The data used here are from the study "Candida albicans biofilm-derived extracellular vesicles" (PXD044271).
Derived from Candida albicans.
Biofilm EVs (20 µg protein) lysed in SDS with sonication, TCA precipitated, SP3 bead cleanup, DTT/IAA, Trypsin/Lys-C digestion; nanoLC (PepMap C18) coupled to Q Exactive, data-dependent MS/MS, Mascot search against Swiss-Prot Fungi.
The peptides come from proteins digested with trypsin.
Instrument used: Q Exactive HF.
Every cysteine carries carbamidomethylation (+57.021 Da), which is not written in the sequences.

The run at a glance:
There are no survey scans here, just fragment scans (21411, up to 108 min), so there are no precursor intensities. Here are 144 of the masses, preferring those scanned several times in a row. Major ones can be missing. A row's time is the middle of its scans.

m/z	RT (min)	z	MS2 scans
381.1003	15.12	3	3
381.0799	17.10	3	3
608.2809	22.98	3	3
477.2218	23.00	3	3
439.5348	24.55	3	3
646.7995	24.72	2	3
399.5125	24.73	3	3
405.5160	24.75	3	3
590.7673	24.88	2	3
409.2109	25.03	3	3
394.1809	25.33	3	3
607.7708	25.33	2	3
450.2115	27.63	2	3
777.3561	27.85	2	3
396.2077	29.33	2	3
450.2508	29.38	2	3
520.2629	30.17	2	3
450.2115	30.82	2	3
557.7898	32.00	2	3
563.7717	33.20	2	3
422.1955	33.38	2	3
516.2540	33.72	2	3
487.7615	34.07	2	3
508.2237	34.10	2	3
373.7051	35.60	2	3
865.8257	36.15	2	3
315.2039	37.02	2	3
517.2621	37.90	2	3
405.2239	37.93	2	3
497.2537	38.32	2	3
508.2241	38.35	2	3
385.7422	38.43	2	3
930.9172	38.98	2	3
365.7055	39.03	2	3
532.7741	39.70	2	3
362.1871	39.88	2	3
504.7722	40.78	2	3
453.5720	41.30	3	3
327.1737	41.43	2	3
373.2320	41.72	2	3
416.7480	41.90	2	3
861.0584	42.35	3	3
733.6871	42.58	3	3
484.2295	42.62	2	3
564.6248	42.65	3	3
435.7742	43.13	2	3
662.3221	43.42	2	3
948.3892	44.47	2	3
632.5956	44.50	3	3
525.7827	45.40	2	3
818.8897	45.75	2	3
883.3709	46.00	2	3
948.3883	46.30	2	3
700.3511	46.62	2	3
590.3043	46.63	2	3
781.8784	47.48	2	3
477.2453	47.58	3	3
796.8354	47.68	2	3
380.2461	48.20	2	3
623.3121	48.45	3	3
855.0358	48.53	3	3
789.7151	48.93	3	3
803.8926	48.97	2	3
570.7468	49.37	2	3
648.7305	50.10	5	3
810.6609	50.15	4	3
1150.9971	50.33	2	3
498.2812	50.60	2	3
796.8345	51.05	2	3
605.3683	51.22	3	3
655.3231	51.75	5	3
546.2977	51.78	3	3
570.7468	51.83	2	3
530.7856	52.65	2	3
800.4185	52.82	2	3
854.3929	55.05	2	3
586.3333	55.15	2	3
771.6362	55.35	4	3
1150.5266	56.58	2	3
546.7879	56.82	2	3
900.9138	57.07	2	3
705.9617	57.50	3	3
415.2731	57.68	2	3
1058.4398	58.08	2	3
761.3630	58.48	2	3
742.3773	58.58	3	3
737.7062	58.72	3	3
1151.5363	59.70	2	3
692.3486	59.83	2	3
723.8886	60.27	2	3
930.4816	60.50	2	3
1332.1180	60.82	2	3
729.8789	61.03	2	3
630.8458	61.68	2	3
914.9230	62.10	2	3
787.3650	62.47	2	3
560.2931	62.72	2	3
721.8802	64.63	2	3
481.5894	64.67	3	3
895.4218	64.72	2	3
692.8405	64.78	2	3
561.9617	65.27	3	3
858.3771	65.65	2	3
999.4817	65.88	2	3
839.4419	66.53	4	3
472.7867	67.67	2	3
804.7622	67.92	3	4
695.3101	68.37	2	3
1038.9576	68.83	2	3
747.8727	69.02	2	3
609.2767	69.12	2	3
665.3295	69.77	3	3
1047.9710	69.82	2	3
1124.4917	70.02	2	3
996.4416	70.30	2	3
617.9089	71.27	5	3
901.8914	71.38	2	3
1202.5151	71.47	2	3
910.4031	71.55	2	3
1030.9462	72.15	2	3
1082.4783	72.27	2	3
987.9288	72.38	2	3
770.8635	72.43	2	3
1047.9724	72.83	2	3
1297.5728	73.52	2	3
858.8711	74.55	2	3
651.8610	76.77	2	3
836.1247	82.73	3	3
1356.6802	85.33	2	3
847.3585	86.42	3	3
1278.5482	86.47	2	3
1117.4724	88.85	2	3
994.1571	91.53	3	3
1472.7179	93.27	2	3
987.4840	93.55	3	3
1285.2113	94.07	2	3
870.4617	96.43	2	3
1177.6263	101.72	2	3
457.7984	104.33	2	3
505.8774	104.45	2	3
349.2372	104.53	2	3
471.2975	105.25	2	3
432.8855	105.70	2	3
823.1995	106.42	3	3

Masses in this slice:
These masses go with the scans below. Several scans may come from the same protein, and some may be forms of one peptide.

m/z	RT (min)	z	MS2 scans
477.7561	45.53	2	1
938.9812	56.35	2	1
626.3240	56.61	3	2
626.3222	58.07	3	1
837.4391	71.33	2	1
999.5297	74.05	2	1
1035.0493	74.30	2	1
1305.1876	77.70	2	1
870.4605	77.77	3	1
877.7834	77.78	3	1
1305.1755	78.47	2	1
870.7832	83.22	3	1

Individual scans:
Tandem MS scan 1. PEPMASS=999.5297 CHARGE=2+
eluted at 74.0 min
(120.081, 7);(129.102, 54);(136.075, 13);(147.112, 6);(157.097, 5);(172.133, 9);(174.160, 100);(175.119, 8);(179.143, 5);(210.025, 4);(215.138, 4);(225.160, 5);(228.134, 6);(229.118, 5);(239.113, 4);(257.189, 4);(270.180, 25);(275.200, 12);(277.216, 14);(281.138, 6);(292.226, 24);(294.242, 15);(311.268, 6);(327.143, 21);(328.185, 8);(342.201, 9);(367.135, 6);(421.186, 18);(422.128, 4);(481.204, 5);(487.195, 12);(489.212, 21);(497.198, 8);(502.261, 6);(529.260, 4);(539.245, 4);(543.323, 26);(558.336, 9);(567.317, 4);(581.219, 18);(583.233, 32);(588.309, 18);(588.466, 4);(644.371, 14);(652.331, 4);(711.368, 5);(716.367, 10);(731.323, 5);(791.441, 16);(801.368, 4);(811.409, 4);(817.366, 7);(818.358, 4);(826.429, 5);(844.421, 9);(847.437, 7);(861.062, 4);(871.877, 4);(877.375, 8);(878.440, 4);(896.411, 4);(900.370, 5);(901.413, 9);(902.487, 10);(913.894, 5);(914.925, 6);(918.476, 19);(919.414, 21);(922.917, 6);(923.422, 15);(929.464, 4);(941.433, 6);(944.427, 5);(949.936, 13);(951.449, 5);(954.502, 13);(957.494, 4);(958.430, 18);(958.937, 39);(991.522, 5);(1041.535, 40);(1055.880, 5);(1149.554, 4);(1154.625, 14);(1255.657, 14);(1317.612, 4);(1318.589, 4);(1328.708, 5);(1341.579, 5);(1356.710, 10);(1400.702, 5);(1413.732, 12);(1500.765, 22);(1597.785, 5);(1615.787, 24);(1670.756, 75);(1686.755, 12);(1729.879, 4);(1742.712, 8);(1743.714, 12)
Assigned peaks:
mz,ion
120.081,F immonium
129.102,a2
136.075,Y immonium
157.097,b2
175.119,y1
270.180,b3
342.201,internal LLD
543.323,y5
567.317,b6-H2O
644.371,y6
791.441,y7
826.429,b9-H2O
954.502,y8
1041.535,y9
1154.625,y10
1255.657,y11
1356.710,y12
1413.732,y13
1500.765,y14
1597.785,y15-H2O
1615.787,y15
Best match: GVLLDSGTTISYFTPSIAR
Confidence in the match: 99%
Next best: none

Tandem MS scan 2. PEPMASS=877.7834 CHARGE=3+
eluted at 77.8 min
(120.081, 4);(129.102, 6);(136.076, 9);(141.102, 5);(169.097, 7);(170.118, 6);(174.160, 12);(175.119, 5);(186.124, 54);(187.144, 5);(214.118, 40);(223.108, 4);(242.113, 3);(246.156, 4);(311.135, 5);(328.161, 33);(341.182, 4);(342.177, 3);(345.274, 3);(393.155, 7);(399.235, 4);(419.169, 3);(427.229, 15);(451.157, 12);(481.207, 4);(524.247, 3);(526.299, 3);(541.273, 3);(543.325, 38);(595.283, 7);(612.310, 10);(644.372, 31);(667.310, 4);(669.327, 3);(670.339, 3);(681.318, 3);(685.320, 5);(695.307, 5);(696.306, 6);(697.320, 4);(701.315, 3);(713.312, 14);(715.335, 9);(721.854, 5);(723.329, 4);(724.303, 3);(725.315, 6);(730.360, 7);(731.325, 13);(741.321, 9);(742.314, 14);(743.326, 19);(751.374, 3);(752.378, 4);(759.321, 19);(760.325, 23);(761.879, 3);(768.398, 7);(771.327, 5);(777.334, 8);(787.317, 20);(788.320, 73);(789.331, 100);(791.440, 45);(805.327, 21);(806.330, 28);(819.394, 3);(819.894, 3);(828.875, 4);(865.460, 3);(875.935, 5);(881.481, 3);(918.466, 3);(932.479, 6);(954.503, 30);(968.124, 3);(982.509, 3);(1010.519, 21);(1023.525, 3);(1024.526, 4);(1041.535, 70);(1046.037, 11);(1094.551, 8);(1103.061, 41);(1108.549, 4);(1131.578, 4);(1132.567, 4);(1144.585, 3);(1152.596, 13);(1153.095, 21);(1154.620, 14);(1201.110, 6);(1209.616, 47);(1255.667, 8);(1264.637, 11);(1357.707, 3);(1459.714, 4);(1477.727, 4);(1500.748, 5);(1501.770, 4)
Compared with scan 1, the neutral mass is about 633.28 Da heavier. Recurring here: that scan's y1, y5, y6, y7, y8, y9, y10 and y11.
Assigned peaks:
mz,ion
120.081,F immonium
136.076,Y immonium
175.119,y1
186.124,a2
214.118,b2
246.156,y2
311.135,b3-NH3
328.161,b3
342.177,internal VNAG
399.235,a4
427.229,b4
524.247,b5-NH3
526.299,y5-NH3
541.273,b5
543.325,y5
595.283,b6-NH3
612.310,b6
644.372,y6
669.327,b7
751.374,b8-NH3
768.398,b8
791.440,y7
819.394,y15²⁺
819.894,y15²⁺ 13C
875.935,y16²⁺
881.481,b9
932.479,y17²⁺
954.503,y8
1010.519,y19²⁺
1023.525,y9-H2O
1041.535,y9
1046.037,y20²⁺
1094.551,y21-NH3²⁺
1103.061,y21²⁺
1131.578,b11
1152.596,y22²⁺
1153.095,y22²⁺ 13C
1154.620,y10
1201.110,y23-NH3²⁺
1209.616,y23²⁺
1255.667,y11
1459.714,b15-H2O
1477.727,b15
Best match: NVNVNAGVLLDSGTTISYFTPSIAR plus a sodium ion in place of a proton (+21.982 Da), site not determined
Confidence in the match: 90%
Next best: none

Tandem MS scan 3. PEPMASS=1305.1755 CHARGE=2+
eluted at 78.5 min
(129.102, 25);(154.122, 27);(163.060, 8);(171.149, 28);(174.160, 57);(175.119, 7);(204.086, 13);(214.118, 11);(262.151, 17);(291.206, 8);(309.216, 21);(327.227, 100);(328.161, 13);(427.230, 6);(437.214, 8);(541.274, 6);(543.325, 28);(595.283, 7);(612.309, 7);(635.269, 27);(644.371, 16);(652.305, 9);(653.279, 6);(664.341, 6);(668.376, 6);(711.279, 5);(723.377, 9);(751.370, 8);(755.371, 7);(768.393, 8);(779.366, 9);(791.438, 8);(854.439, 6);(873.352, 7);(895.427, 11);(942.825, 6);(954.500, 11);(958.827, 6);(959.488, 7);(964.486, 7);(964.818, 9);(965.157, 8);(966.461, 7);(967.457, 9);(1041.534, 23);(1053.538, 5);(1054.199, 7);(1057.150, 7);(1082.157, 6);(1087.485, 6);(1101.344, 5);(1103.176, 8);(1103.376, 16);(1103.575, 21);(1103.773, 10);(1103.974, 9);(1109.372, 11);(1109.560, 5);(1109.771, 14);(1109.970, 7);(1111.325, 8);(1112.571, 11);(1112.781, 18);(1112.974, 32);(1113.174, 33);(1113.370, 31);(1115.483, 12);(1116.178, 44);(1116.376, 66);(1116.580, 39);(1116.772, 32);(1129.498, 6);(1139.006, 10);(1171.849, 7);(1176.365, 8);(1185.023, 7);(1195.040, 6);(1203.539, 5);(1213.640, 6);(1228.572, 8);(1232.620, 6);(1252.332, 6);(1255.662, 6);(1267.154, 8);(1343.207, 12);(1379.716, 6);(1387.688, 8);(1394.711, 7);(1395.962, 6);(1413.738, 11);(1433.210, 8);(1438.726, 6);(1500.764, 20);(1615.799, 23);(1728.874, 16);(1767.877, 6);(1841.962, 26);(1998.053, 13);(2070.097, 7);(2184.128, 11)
Relative to scan 2, the neutral mass is about 21.99 Da lighter. Shared peaks include scan 2's b8, y1, y5, y6, y7, y8, y9 and y11.
Assigned peaks:
mz,ion
175.119,y1
214.118,b2
328.161,b3
427.230,b4
541.274,b5
543.325,y5
595.283,b6-NH3
612.309,b6
644.371,y6
652.305,b7-NH3
751.370,b8-NH3
768.393,b8
791.438,y7
954.500,y8
1041.534,y9
1255.662,y11
1413.738,y13
1438.726,b15-NH3
1500.764,y14
1615.799,y15
1728.874,y16
1841.962,y17
1998.053,y19
Best match: NVNVNAGVLLDSGTTISYFTPSIAR
Confidence in the match: 90%
Next best: none

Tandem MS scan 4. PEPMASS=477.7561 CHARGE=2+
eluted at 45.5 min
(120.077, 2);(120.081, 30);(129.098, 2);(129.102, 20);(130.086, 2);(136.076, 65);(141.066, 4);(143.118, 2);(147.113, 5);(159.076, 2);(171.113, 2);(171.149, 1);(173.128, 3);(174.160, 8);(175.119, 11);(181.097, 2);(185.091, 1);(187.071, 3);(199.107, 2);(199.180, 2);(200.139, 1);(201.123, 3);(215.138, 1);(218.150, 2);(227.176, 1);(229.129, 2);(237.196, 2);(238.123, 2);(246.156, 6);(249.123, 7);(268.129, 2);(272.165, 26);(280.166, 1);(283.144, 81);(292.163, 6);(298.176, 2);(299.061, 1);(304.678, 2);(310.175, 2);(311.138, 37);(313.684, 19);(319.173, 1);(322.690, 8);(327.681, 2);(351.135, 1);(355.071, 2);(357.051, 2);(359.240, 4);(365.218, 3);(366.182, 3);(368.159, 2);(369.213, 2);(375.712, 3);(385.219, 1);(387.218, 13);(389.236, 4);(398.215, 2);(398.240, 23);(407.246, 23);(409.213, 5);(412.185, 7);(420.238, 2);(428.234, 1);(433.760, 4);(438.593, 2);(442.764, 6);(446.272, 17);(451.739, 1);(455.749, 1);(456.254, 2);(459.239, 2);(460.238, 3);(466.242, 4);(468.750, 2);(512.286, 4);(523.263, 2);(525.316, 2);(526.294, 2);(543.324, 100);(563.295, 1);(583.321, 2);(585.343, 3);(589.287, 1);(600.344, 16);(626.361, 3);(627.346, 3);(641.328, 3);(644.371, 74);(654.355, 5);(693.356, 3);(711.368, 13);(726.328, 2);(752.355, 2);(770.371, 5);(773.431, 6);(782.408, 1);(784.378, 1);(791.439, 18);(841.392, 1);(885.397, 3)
Against scan 1, the neutral mass is about 1043.55 Da lighter. Recurring here: scan 1's y1, y5, y6 and y7.
Assigned peaks:
mz,ion
120.081,F immonium
136.076,Y immonium
171.113,internal TP-CO
173.128,internal SI-CO
175.119,y1
181.097,internal TP-H2O
185.091,internal PS
199.107,internal TP
201.123,internal SI
229.129,y2-NH3
246.156,y2
249.123,internal FT
272.165,y5²⁺
280.166,internal PSI-H2O
283.144,a2
298.176,internal PSI
311.138,b2
313.684,y6-H2O²⁺
322.690,y6²⁺
359.240,y3
369.213,internal PSIA
387.218,y7-H2O²⁺
412.185,b3
446.272,y4
468.750,precursor-H2O²⁺
525.316,y5-H2O
526.294,y5-NH3
543.324,y5
626.361,y6-H2O
627.346,y6-NH3
644.371,y6
773.431,y7-H2O
791.439,y7
Best match: YFTPSIAR
Confidence in the match: 99%
Next best: none

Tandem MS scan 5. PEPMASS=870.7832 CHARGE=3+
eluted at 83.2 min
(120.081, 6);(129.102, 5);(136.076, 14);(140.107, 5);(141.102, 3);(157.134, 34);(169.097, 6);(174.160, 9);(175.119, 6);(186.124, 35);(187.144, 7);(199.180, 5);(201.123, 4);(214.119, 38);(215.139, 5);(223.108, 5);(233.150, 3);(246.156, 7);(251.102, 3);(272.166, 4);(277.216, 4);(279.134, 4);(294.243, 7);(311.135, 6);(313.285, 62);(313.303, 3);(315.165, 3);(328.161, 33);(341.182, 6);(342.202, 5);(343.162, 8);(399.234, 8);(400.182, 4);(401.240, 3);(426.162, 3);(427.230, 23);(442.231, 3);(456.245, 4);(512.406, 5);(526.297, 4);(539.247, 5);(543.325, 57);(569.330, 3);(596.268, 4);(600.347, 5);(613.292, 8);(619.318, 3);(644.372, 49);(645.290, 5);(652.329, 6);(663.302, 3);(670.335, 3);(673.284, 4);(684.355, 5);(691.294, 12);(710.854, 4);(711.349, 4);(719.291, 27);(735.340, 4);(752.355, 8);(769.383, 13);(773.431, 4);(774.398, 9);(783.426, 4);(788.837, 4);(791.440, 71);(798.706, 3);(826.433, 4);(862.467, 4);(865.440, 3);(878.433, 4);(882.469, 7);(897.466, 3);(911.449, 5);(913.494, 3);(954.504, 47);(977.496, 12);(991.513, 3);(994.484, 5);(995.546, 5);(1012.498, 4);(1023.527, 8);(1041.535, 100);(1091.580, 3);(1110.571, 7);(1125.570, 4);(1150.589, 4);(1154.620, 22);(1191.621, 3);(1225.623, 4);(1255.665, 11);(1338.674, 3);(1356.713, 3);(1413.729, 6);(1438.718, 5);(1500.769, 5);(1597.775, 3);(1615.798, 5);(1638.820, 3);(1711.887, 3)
Relative to scan 3, the neutral mass is about 0.99 Da heavier. Shared peaks include that scan's y6, y7, y8, y9, y11, y13, y14 and y15. Shifted by that mass: scan 3's b6 to 613.292, b8 to 769.383.
Assigned peaks:
mz,ion
120.081,F immonium
136.076,Y immonium
175.119,y1
186.124,a2
187.144,internal TI-CO
201.123,internal IS
214.119,b2
215.139,internal TI
223.108,internal SY-CO
246.156,y2
251.102,internal SY
272.166,y5²⁺
311.135,b3-NH3
328.161,b3
342.202,internal LLD
343.162,internal VN(deam)AG
399.234,a4
400.182,internal NVN(deam)A
427.230,b4
526.297,y5-NH3
543.325,y5
596.268,b6-NH3
613.292,b6
644.372,y6
752.355,b8-NH3
769.383,b8
773.431,y7-H2O
791.440,y7
865.440,b9-NH3
882.469,b9
954.504,y8
995.546,b10
1023.527,y9-H2O
1041.535,y9
1110.571,b11
1154.620,y10
1255.665,y11
1356.713,y12
1413.729,y13
1438.718,b15-H2O
1500.769,y14
1597.775,y15-H2O
1615.798,y15
1638.820,b17-H2O
Best match: NVNVN(deam)AGVLLDSGTTISYFTPSIAR
Confidence in the match: 95%
Next best: none

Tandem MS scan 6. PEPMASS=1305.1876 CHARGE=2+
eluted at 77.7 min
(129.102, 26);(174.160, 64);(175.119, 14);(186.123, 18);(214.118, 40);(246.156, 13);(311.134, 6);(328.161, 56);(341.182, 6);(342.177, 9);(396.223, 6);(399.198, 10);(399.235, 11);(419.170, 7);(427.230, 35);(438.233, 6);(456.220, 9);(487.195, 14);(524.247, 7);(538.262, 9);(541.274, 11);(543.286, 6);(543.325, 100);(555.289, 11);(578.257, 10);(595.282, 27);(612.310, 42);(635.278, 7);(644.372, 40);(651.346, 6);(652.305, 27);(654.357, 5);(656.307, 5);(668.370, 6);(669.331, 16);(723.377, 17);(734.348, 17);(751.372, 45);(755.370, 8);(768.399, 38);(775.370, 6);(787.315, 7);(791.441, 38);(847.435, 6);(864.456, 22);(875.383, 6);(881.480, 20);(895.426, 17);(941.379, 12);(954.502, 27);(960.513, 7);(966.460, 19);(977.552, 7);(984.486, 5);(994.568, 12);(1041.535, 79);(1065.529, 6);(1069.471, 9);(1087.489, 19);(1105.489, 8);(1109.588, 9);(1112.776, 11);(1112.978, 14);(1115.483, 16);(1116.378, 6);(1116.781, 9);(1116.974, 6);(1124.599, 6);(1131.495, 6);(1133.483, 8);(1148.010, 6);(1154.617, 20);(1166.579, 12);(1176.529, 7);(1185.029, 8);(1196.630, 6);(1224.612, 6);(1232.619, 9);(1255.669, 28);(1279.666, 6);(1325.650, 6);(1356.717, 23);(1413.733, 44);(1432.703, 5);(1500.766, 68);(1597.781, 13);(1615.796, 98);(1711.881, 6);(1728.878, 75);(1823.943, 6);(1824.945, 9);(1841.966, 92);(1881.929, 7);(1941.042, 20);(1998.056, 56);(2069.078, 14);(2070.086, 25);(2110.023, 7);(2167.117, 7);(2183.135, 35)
Same precursor as scan 3. The peaks in common include scan 3's y9, y11, y13, y14, y15, y16, y17 and y19.
Assigned peaks:
mz,ion
175.119,y1
186.123,a2
214.118,b2
246.156,y2
311.134,b3-NH3
328.161,b3
342.177,internal VNAG
399.198,internal NVNA
399.235,a4
427.230,b4
524.247,b5-NH3
541.274,b5
543.325,y5
595.282,b6-NH3
612.310,b6
644.372,y6
652.305,b7-NH3
669.331,b7
751.372,b8-NH3
768.399,b8
791.441,y7
864.456,b9-NH3
881.480,b9
954.502,y8
994.568,b10
1041.535,y9
1109.588,b11
1154.617,y10
1196.630,b12
1255.669,y11
1356.717,y12
1413.733,y13
1500.766,y14
1597.781,y15-H2O
1615.796,y15
1728.878,y16
1823.943,y17-H2O
1824.945,y17-NH3
1841.966,y17
1941.042,y18
1998.056,y19
2069.078,y20
2070.086,y20 13C
2183.135,y21
Best match: NVNVNAGVLLDSGTTISYFTPSIAR
Confidence in the match: 99%
Next best: none

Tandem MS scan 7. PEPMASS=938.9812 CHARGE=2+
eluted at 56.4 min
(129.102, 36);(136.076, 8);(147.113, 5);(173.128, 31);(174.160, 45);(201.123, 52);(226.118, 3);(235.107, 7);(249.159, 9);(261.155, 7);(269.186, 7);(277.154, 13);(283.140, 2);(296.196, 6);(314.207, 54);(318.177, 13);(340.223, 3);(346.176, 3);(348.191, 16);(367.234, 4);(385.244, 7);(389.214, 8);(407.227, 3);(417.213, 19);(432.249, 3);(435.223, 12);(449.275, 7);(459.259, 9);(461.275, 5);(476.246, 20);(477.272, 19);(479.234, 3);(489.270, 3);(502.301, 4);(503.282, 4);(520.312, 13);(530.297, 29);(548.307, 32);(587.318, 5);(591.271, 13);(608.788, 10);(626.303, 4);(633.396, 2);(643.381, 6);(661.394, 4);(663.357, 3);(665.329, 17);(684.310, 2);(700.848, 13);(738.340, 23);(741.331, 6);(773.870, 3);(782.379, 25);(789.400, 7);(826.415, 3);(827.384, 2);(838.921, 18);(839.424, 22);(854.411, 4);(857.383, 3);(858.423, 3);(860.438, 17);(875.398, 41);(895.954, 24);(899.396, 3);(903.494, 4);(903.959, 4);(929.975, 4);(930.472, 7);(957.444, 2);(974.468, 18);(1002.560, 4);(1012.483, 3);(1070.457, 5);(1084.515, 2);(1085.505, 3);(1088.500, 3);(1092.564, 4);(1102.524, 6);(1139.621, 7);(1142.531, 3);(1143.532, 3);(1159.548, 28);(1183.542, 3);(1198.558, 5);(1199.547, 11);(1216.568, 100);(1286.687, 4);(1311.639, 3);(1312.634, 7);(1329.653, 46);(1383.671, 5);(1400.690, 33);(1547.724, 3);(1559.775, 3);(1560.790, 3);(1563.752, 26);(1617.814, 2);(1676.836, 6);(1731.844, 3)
Assigned peaks:
mz,ion
129.102,y1-H2O
136.076,Y immonium
147.113,y1
173.128,a2
201.123,b2
235.107,internal YA
249.159,internal IY-CO
261.155,y2
277.154,internal IY
296.196,b3-H2O
314.207,b3
318.177,y3
348.191,internal IYA
389.214,y4
449.275,a4
459.259,b4-H2O
461.275,internal IIYA
476.246,y5
477.272,b4
520.312,a5
530.297,b5-H2O
548.307,b5
591.271,y6
608.788,y12²⁺
633.396,a6
643.381,b6-H2O
661.394,b6
665.329,y13²⁺
700.848,y14²⁺
738.340,y7
773.870,y15-NH3²⁺
782.379,y15²⁺
838.921,y16²⁺
839.424,y16²⁺ 13C
857.383,y8-H2O
875.398,y8
903.494,b9
929.975,precursor-H2O²⁺
930.472,precursor-NH3²⁺
957.444,y9-NH3
974.468,y9
1002.560,b10
1084.515,y10-H2O
1085.505,y10-NH3
1102.524,y10
1139.621,b11
1142.531,y11-NH3
1143.532,y11-NH3 13C
1159.548,y11
1198.558,y12-H2O
1199.547,y12-NH3
1216.568,y12
1286.687,b12
1311.639,y13-H2O
1312.634,y13-NH3
1329.653,y13
1383.671,y14-NH3
1400.690,y14
1559.775,b15
1560.790,b15 13C
1563.752,y15
1676.836,y16
Best match: SIIYALGGQVHFDSAGNK
Confidence in the match: 99%
Next best: none

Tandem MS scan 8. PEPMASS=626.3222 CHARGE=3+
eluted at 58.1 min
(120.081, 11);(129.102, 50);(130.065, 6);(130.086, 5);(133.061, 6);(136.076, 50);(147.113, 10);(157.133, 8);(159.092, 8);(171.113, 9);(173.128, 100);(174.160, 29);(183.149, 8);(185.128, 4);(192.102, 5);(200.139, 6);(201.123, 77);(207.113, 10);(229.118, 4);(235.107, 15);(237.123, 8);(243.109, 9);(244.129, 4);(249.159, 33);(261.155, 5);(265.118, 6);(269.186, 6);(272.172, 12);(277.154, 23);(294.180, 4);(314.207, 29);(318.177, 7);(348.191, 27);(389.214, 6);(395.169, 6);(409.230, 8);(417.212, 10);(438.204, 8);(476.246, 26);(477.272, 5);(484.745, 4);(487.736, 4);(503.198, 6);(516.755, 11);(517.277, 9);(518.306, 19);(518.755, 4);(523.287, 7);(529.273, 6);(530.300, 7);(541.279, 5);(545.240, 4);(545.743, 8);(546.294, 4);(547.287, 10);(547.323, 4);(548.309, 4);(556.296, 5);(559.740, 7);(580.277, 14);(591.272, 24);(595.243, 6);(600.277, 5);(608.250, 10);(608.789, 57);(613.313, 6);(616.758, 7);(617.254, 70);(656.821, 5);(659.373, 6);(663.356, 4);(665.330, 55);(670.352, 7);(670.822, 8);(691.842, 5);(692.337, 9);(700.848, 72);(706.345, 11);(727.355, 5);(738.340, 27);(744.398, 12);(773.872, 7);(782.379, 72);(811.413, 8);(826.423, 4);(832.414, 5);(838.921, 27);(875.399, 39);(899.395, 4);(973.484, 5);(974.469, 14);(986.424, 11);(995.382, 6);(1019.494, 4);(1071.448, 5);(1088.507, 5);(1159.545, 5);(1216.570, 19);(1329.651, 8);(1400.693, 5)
The same neutral mass as scan 7, in a different charge state, but 2 min later. Recurring here: scan 7's y12, y12²⁺, y13, y13²⁺, y14, y14²⁺, y15²⁺ and y16²⁺.
Assigned peaks:
mz,ion
120.081,F immonium
129.102,y1-H2O
130.086,y1-NH3
136.076,Y immonium
147.113,y1
157.133,internal AL-CO
171.113,internal LG
173.128,a2
185.128,internal AL
201.123,b2
207.113,internal YA-CO
235.107,internal YA
243.109,internal GGQ
244.129,y2-NH3
249.159,internal IY-CO
261.155,y2
277.154,internal IY
314.207,b3
318.177,y3
348.191,internal IYA
389.214,y4
438.204,y8²⁺
476.246,y5
477.272,b4
487.736,y9²⁺
530.300,b5-H2O
548.309,b5
580.277,y11²⁺
591.272,y6
600.277,y12-NH3²⁺
608.789,y12²⁺
656.821,y13-NH3²⁺
665.330,y13²⁺
691.842,y14-H2O²⁺
692.337,y14-NH3²⁺
700.848,y14²⁺
738.340,y7
773.872,y15-NH3²⁺
782.379,y15²⁺
838.921,y16²⁺
875.399,y8
974.469,y9
1159.545,y11
1216.570,y12
1329.651,y13
1400.693,y14
Best match: SIIYALGGQVHFDSAGNK
Confidence in the match: 99%
Next best: none

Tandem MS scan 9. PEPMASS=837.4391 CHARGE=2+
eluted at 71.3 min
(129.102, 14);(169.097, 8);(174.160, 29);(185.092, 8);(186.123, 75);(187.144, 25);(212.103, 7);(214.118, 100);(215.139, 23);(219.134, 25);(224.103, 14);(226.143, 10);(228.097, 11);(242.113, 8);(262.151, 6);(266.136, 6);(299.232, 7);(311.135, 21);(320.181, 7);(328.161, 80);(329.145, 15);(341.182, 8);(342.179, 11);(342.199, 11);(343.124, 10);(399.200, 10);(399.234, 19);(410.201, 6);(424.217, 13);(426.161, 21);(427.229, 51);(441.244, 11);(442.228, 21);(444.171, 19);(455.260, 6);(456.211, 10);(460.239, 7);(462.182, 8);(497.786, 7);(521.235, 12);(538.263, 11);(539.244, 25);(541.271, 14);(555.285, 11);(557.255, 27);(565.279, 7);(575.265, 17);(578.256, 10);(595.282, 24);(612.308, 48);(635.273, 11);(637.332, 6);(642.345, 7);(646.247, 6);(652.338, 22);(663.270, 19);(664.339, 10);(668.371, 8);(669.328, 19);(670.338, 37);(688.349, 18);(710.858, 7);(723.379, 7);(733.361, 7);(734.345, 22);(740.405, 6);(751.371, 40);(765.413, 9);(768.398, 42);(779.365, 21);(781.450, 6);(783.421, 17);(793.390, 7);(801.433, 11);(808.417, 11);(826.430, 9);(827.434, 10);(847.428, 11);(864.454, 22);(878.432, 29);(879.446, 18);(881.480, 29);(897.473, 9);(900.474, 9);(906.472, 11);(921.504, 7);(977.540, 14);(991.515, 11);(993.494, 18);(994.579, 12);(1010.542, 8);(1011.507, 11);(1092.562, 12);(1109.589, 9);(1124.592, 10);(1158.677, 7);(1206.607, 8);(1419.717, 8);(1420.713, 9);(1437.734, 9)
Relative to scan 3, this peptide measures about 935.47 Da lighter. The peaks in common include that scan's b2, b3, b4, b5, b6 and b8. Moved by the same mass: scan 3's y11 to 320.181 (y3 here), y14 to 565.279 (y6 here), y16 to 793.390 (y8 here), y17 to 906.472 (y9 here).
Assigned peaks:
mz,ion
186.123,a2
187.144,internal TI-CO
214.118,b2
215.139,internal TI
219.134,y2
311.135,b3-NH3
320.181,y3
328.161,b3
342.199,internal LLD
399.200,internal NVNA
399.234,a4
410.201,b4-NH3
427.229,b4
460.239,y5-H2O
541.271,b5
565.279,y6
595.282,b6-NH3
612.308,b6
669.328,b7
740.405,a8
751.371,b8-NH3
768.398,b8
793.390,y8
864.454,b9-NH3
881.480,b9
906.472,y9
977.540,b10-NH3
1092.562,b11-NH3
1109.589,b11
1437.734,b15-H2O
Best match: NVNVNAGVLLDSGTTIS
Confidence in the match: 99%
Next best: none

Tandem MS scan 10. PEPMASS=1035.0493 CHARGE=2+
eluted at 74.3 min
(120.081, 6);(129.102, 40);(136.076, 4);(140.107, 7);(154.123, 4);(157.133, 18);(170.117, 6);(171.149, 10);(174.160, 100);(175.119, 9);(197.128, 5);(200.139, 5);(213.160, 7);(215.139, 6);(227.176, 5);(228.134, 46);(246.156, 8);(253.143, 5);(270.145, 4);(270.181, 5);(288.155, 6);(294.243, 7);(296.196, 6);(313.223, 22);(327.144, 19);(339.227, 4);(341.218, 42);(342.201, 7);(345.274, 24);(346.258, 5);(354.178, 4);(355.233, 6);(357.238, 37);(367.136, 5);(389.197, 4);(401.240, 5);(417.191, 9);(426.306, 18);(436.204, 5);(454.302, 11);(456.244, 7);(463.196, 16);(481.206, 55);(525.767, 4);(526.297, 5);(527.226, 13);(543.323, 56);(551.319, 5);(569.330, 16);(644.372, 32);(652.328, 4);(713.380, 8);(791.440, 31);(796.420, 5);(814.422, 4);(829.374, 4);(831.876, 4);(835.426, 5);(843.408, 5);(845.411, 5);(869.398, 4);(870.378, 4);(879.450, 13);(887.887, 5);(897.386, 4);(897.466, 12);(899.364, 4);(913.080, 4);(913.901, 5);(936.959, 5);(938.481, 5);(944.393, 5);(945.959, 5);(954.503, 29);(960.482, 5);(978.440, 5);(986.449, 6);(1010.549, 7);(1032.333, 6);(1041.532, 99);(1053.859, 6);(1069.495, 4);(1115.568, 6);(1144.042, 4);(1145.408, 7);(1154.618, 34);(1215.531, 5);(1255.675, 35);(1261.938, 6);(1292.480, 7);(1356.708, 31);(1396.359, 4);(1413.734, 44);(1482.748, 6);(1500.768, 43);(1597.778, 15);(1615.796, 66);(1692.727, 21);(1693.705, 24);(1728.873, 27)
Compared with scan 1, this peptide measures about 71.04 Da heavier. Recurring here: that scan's y8, y9, y10, y11, y12, y13, y14 and y15. Shifted by that mass: scan 1's b2 to 228.134 (b3 here), b3 to 341.218 (b4 here).
Assigned peaks:
mz,ion
120.081,F immonium
136.076,Y immonium
175.119,y1
197.128,internal TI-H2O
200.139,a3
213.160,internal VL
215.139,internal TI
227.176,internal LL
228.134,b3
246.156,y2
270.181,internal GVL
313.223,a4
341.218,b4
342.201,internal LLD
426.306,a5
454.302,b5
526.297,y5-NH3
543.323,y5
551.319,b6-H2O
569.330,b6
644.372,y6
713.380,b8
791.440,y7
796.420,b9-H2O
814.422,b9
897.466,b10-H2O
954.503,y8
1010.549,b11-H2O
1041.532,y9
1154.618,y10
1255.675,y11
1356.708,y12
1413.734,y13
1482.748,y14-H2O
1500.768,y14
1597.778,y15-H2O
1615.796,y15
1728.873,y16
Best match: AGVLLDSGTTISYFTPSIAR
Confidence in the match: 99%
Next best: none

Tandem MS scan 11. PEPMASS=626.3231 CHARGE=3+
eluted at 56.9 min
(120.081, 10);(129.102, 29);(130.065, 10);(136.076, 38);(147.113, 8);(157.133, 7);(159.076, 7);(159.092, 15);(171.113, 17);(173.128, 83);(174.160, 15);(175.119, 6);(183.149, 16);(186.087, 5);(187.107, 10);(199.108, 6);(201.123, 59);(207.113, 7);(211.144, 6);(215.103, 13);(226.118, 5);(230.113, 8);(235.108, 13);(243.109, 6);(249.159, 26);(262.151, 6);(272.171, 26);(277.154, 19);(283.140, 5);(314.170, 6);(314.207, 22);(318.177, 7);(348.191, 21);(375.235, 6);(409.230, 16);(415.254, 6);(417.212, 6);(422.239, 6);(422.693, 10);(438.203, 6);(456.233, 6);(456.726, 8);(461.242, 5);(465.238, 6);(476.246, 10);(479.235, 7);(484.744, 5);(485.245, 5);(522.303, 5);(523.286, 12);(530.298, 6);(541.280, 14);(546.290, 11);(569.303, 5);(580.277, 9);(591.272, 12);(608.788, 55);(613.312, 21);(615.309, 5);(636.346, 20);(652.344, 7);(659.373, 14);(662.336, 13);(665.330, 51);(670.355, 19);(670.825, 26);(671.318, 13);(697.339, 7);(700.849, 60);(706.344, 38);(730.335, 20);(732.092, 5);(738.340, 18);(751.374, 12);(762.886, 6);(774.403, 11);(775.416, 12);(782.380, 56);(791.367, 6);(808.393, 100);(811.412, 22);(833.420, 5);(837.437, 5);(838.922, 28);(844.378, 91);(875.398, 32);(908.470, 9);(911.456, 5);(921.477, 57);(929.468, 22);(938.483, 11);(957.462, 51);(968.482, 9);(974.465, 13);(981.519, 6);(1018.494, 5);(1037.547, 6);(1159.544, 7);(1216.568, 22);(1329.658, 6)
Same neutral mass as scan 7, at another charge. The peaks in common include scan 7's y11, y12, y12²⁺, y13, y13²⁺, y14²⁺, y15²⁺ and y16²⁺.
Assigned peaks:
mz,ion
120.081,F immonium
129.102,y1-H2O
136.076,Y immonium
147.113,y1
173.128,a2
201.123,b2
230.113,y5-NH3²⁺
243.109,internal GGQ
314.207,b3
318.177,y3
348.191,internal IYA
438.203,y8²⁺
476.246,y5
530.298,b5-H2O
580.277,y11²⁺
591.272,y6
608.788,y12²⁺
665.330,y13²⁺
700.849,y14²⁺
738.340,y7
782.380,y15²⁺
838.922,y16²⁺
875.398,y8
974.465,y9
1159.544,y11
1216.568,y12
1329.658,y13
Best match: SIIYALGGQVHFDSAGNK
Confidence in the match: 99%
Next best: none

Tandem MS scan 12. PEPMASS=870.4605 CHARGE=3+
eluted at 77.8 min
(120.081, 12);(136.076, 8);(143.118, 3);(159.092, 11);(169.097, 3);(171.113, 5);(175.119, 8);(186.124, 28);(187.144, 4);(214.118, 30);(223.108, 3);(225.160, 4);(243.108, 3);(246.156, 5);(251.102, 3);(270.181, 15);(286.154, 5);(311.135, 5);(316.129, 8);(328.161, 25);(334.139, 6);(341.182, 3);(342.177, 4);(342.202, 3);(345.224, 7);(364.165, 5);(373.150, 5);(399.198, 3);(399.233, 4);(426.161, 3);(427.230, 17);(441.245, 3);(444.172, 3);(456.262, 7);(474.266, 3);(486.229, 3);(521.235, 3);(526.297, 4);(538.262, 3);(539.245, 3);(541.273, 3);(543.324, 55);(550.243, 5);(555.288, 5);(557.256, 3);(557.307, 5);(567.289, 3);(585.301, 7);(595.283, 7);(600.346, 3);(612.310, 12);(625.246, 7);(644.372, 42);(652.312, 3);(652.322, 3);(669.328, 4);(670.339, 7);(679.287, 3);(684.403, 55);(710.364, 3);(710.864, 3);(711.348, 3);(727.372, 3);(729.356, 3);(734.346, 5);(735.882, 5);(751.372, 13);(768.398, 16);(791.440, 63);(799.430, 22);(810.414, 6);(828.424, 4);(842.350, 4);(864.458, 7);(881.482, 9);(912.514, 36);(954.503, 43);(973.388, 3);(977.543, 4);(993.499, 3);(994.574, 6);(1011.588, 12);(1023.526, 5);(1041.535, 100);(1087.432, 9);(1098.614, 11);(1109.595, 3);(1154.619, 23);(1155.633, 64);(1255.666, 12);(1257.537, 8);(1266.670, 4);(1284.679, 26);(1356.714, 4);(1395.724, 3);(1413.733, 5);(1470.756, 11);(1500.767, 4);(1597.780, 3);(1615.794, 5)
Same neutral mass as scan 6, in a different charge state and at about the same time. Shared peaks include scan 6's y8, y9, y10, y11, y12, y13, y14 and y15.
Assigned peaks:
mz,ion
120.081,F immonium
136.076,Y immonium
175.119,y1
186.124,a2
214.118,b2
223.108,internal SY-CO
243.108,internal NAG
246.156,y2
251.102,internal SY
270.181,internal GVL
311.135,b3-NH3
328.161,b3
342.177,internal VNAG
342.202,internal LLD
399.198,internal NVNA
399.233,a4
427.230,b4
526.297,y5-NH3
541.273,b5
543.324,y5
595.283,b6-NH3
612.310,b6
644.372,y6
669.328,b7
751.372,b8-NH3
768.398,b8
791.440,y7
864.458,precursor-H2O³⁺
881.482,b9
954.503,y8
977.543,b10-NH3
994.574,b10
1023.526,y9-H2O
1041.535,y9
1109.595,b11
1154.619,y10
1255.666,y11
1356.714,y12
1395.724,y13-H2O
1413.733,y13
1500.767,y14
1597.780,y15-H2O
1615.794,y15
Best match: NVNVNAGVLLDSGTTISYFTPSIAR
Confidence in the match: 99%
Next best: none

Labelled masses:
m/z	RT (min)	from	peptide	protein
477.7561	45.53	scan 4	YFTPSIAR	SAP6
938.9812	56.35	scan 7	SIIYALGGQVHFDSAGNK	SAP6
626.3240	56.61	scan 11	SIIYALGGQVHFDSAGNK	SAP6
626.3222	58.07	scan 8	SIIYALGGQVHFDSAGNK	SAP6
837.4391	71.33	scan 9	NVNVNAGVLLDSGTTIS	SAP6 (or a close relative)
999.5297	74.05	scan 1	GVLLDSGTTISYFTPSIAR	SAP6
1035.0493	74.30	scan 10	AGVLLDSGTTISYFTPSIAR	SAP6
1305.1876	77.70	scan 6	NVNVNAGVLLDSGTTISYFTPSIAR	SAP6
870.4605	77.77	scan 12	NVNVNAGVLLDSGTTISYFTPSIAR	SAP6
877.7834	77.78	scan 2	NVNVNAGVLLDSGTTISYFTPSIAR plus a sodium ion in place of a proton (+21.982 Da), site not determined	SAP6
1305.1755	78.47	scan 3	NVNVNAGVLLDSGTTISYFTPSIAR	SAP6
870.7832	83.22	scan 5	NVNVN(deam)AGVLLDSGTTISYFTPSIAR	SAP6

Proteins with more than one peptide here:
- Scans 1, 2, 3, 4, 5, 6, 7, 8, 9, 10, 11 and 12: 6 peptides of Secreted aspartic protease 6 (SAP6, P43095). These scans cover residues 284-326 of its 418 residues. 1 of the peptides could also come from a close relative.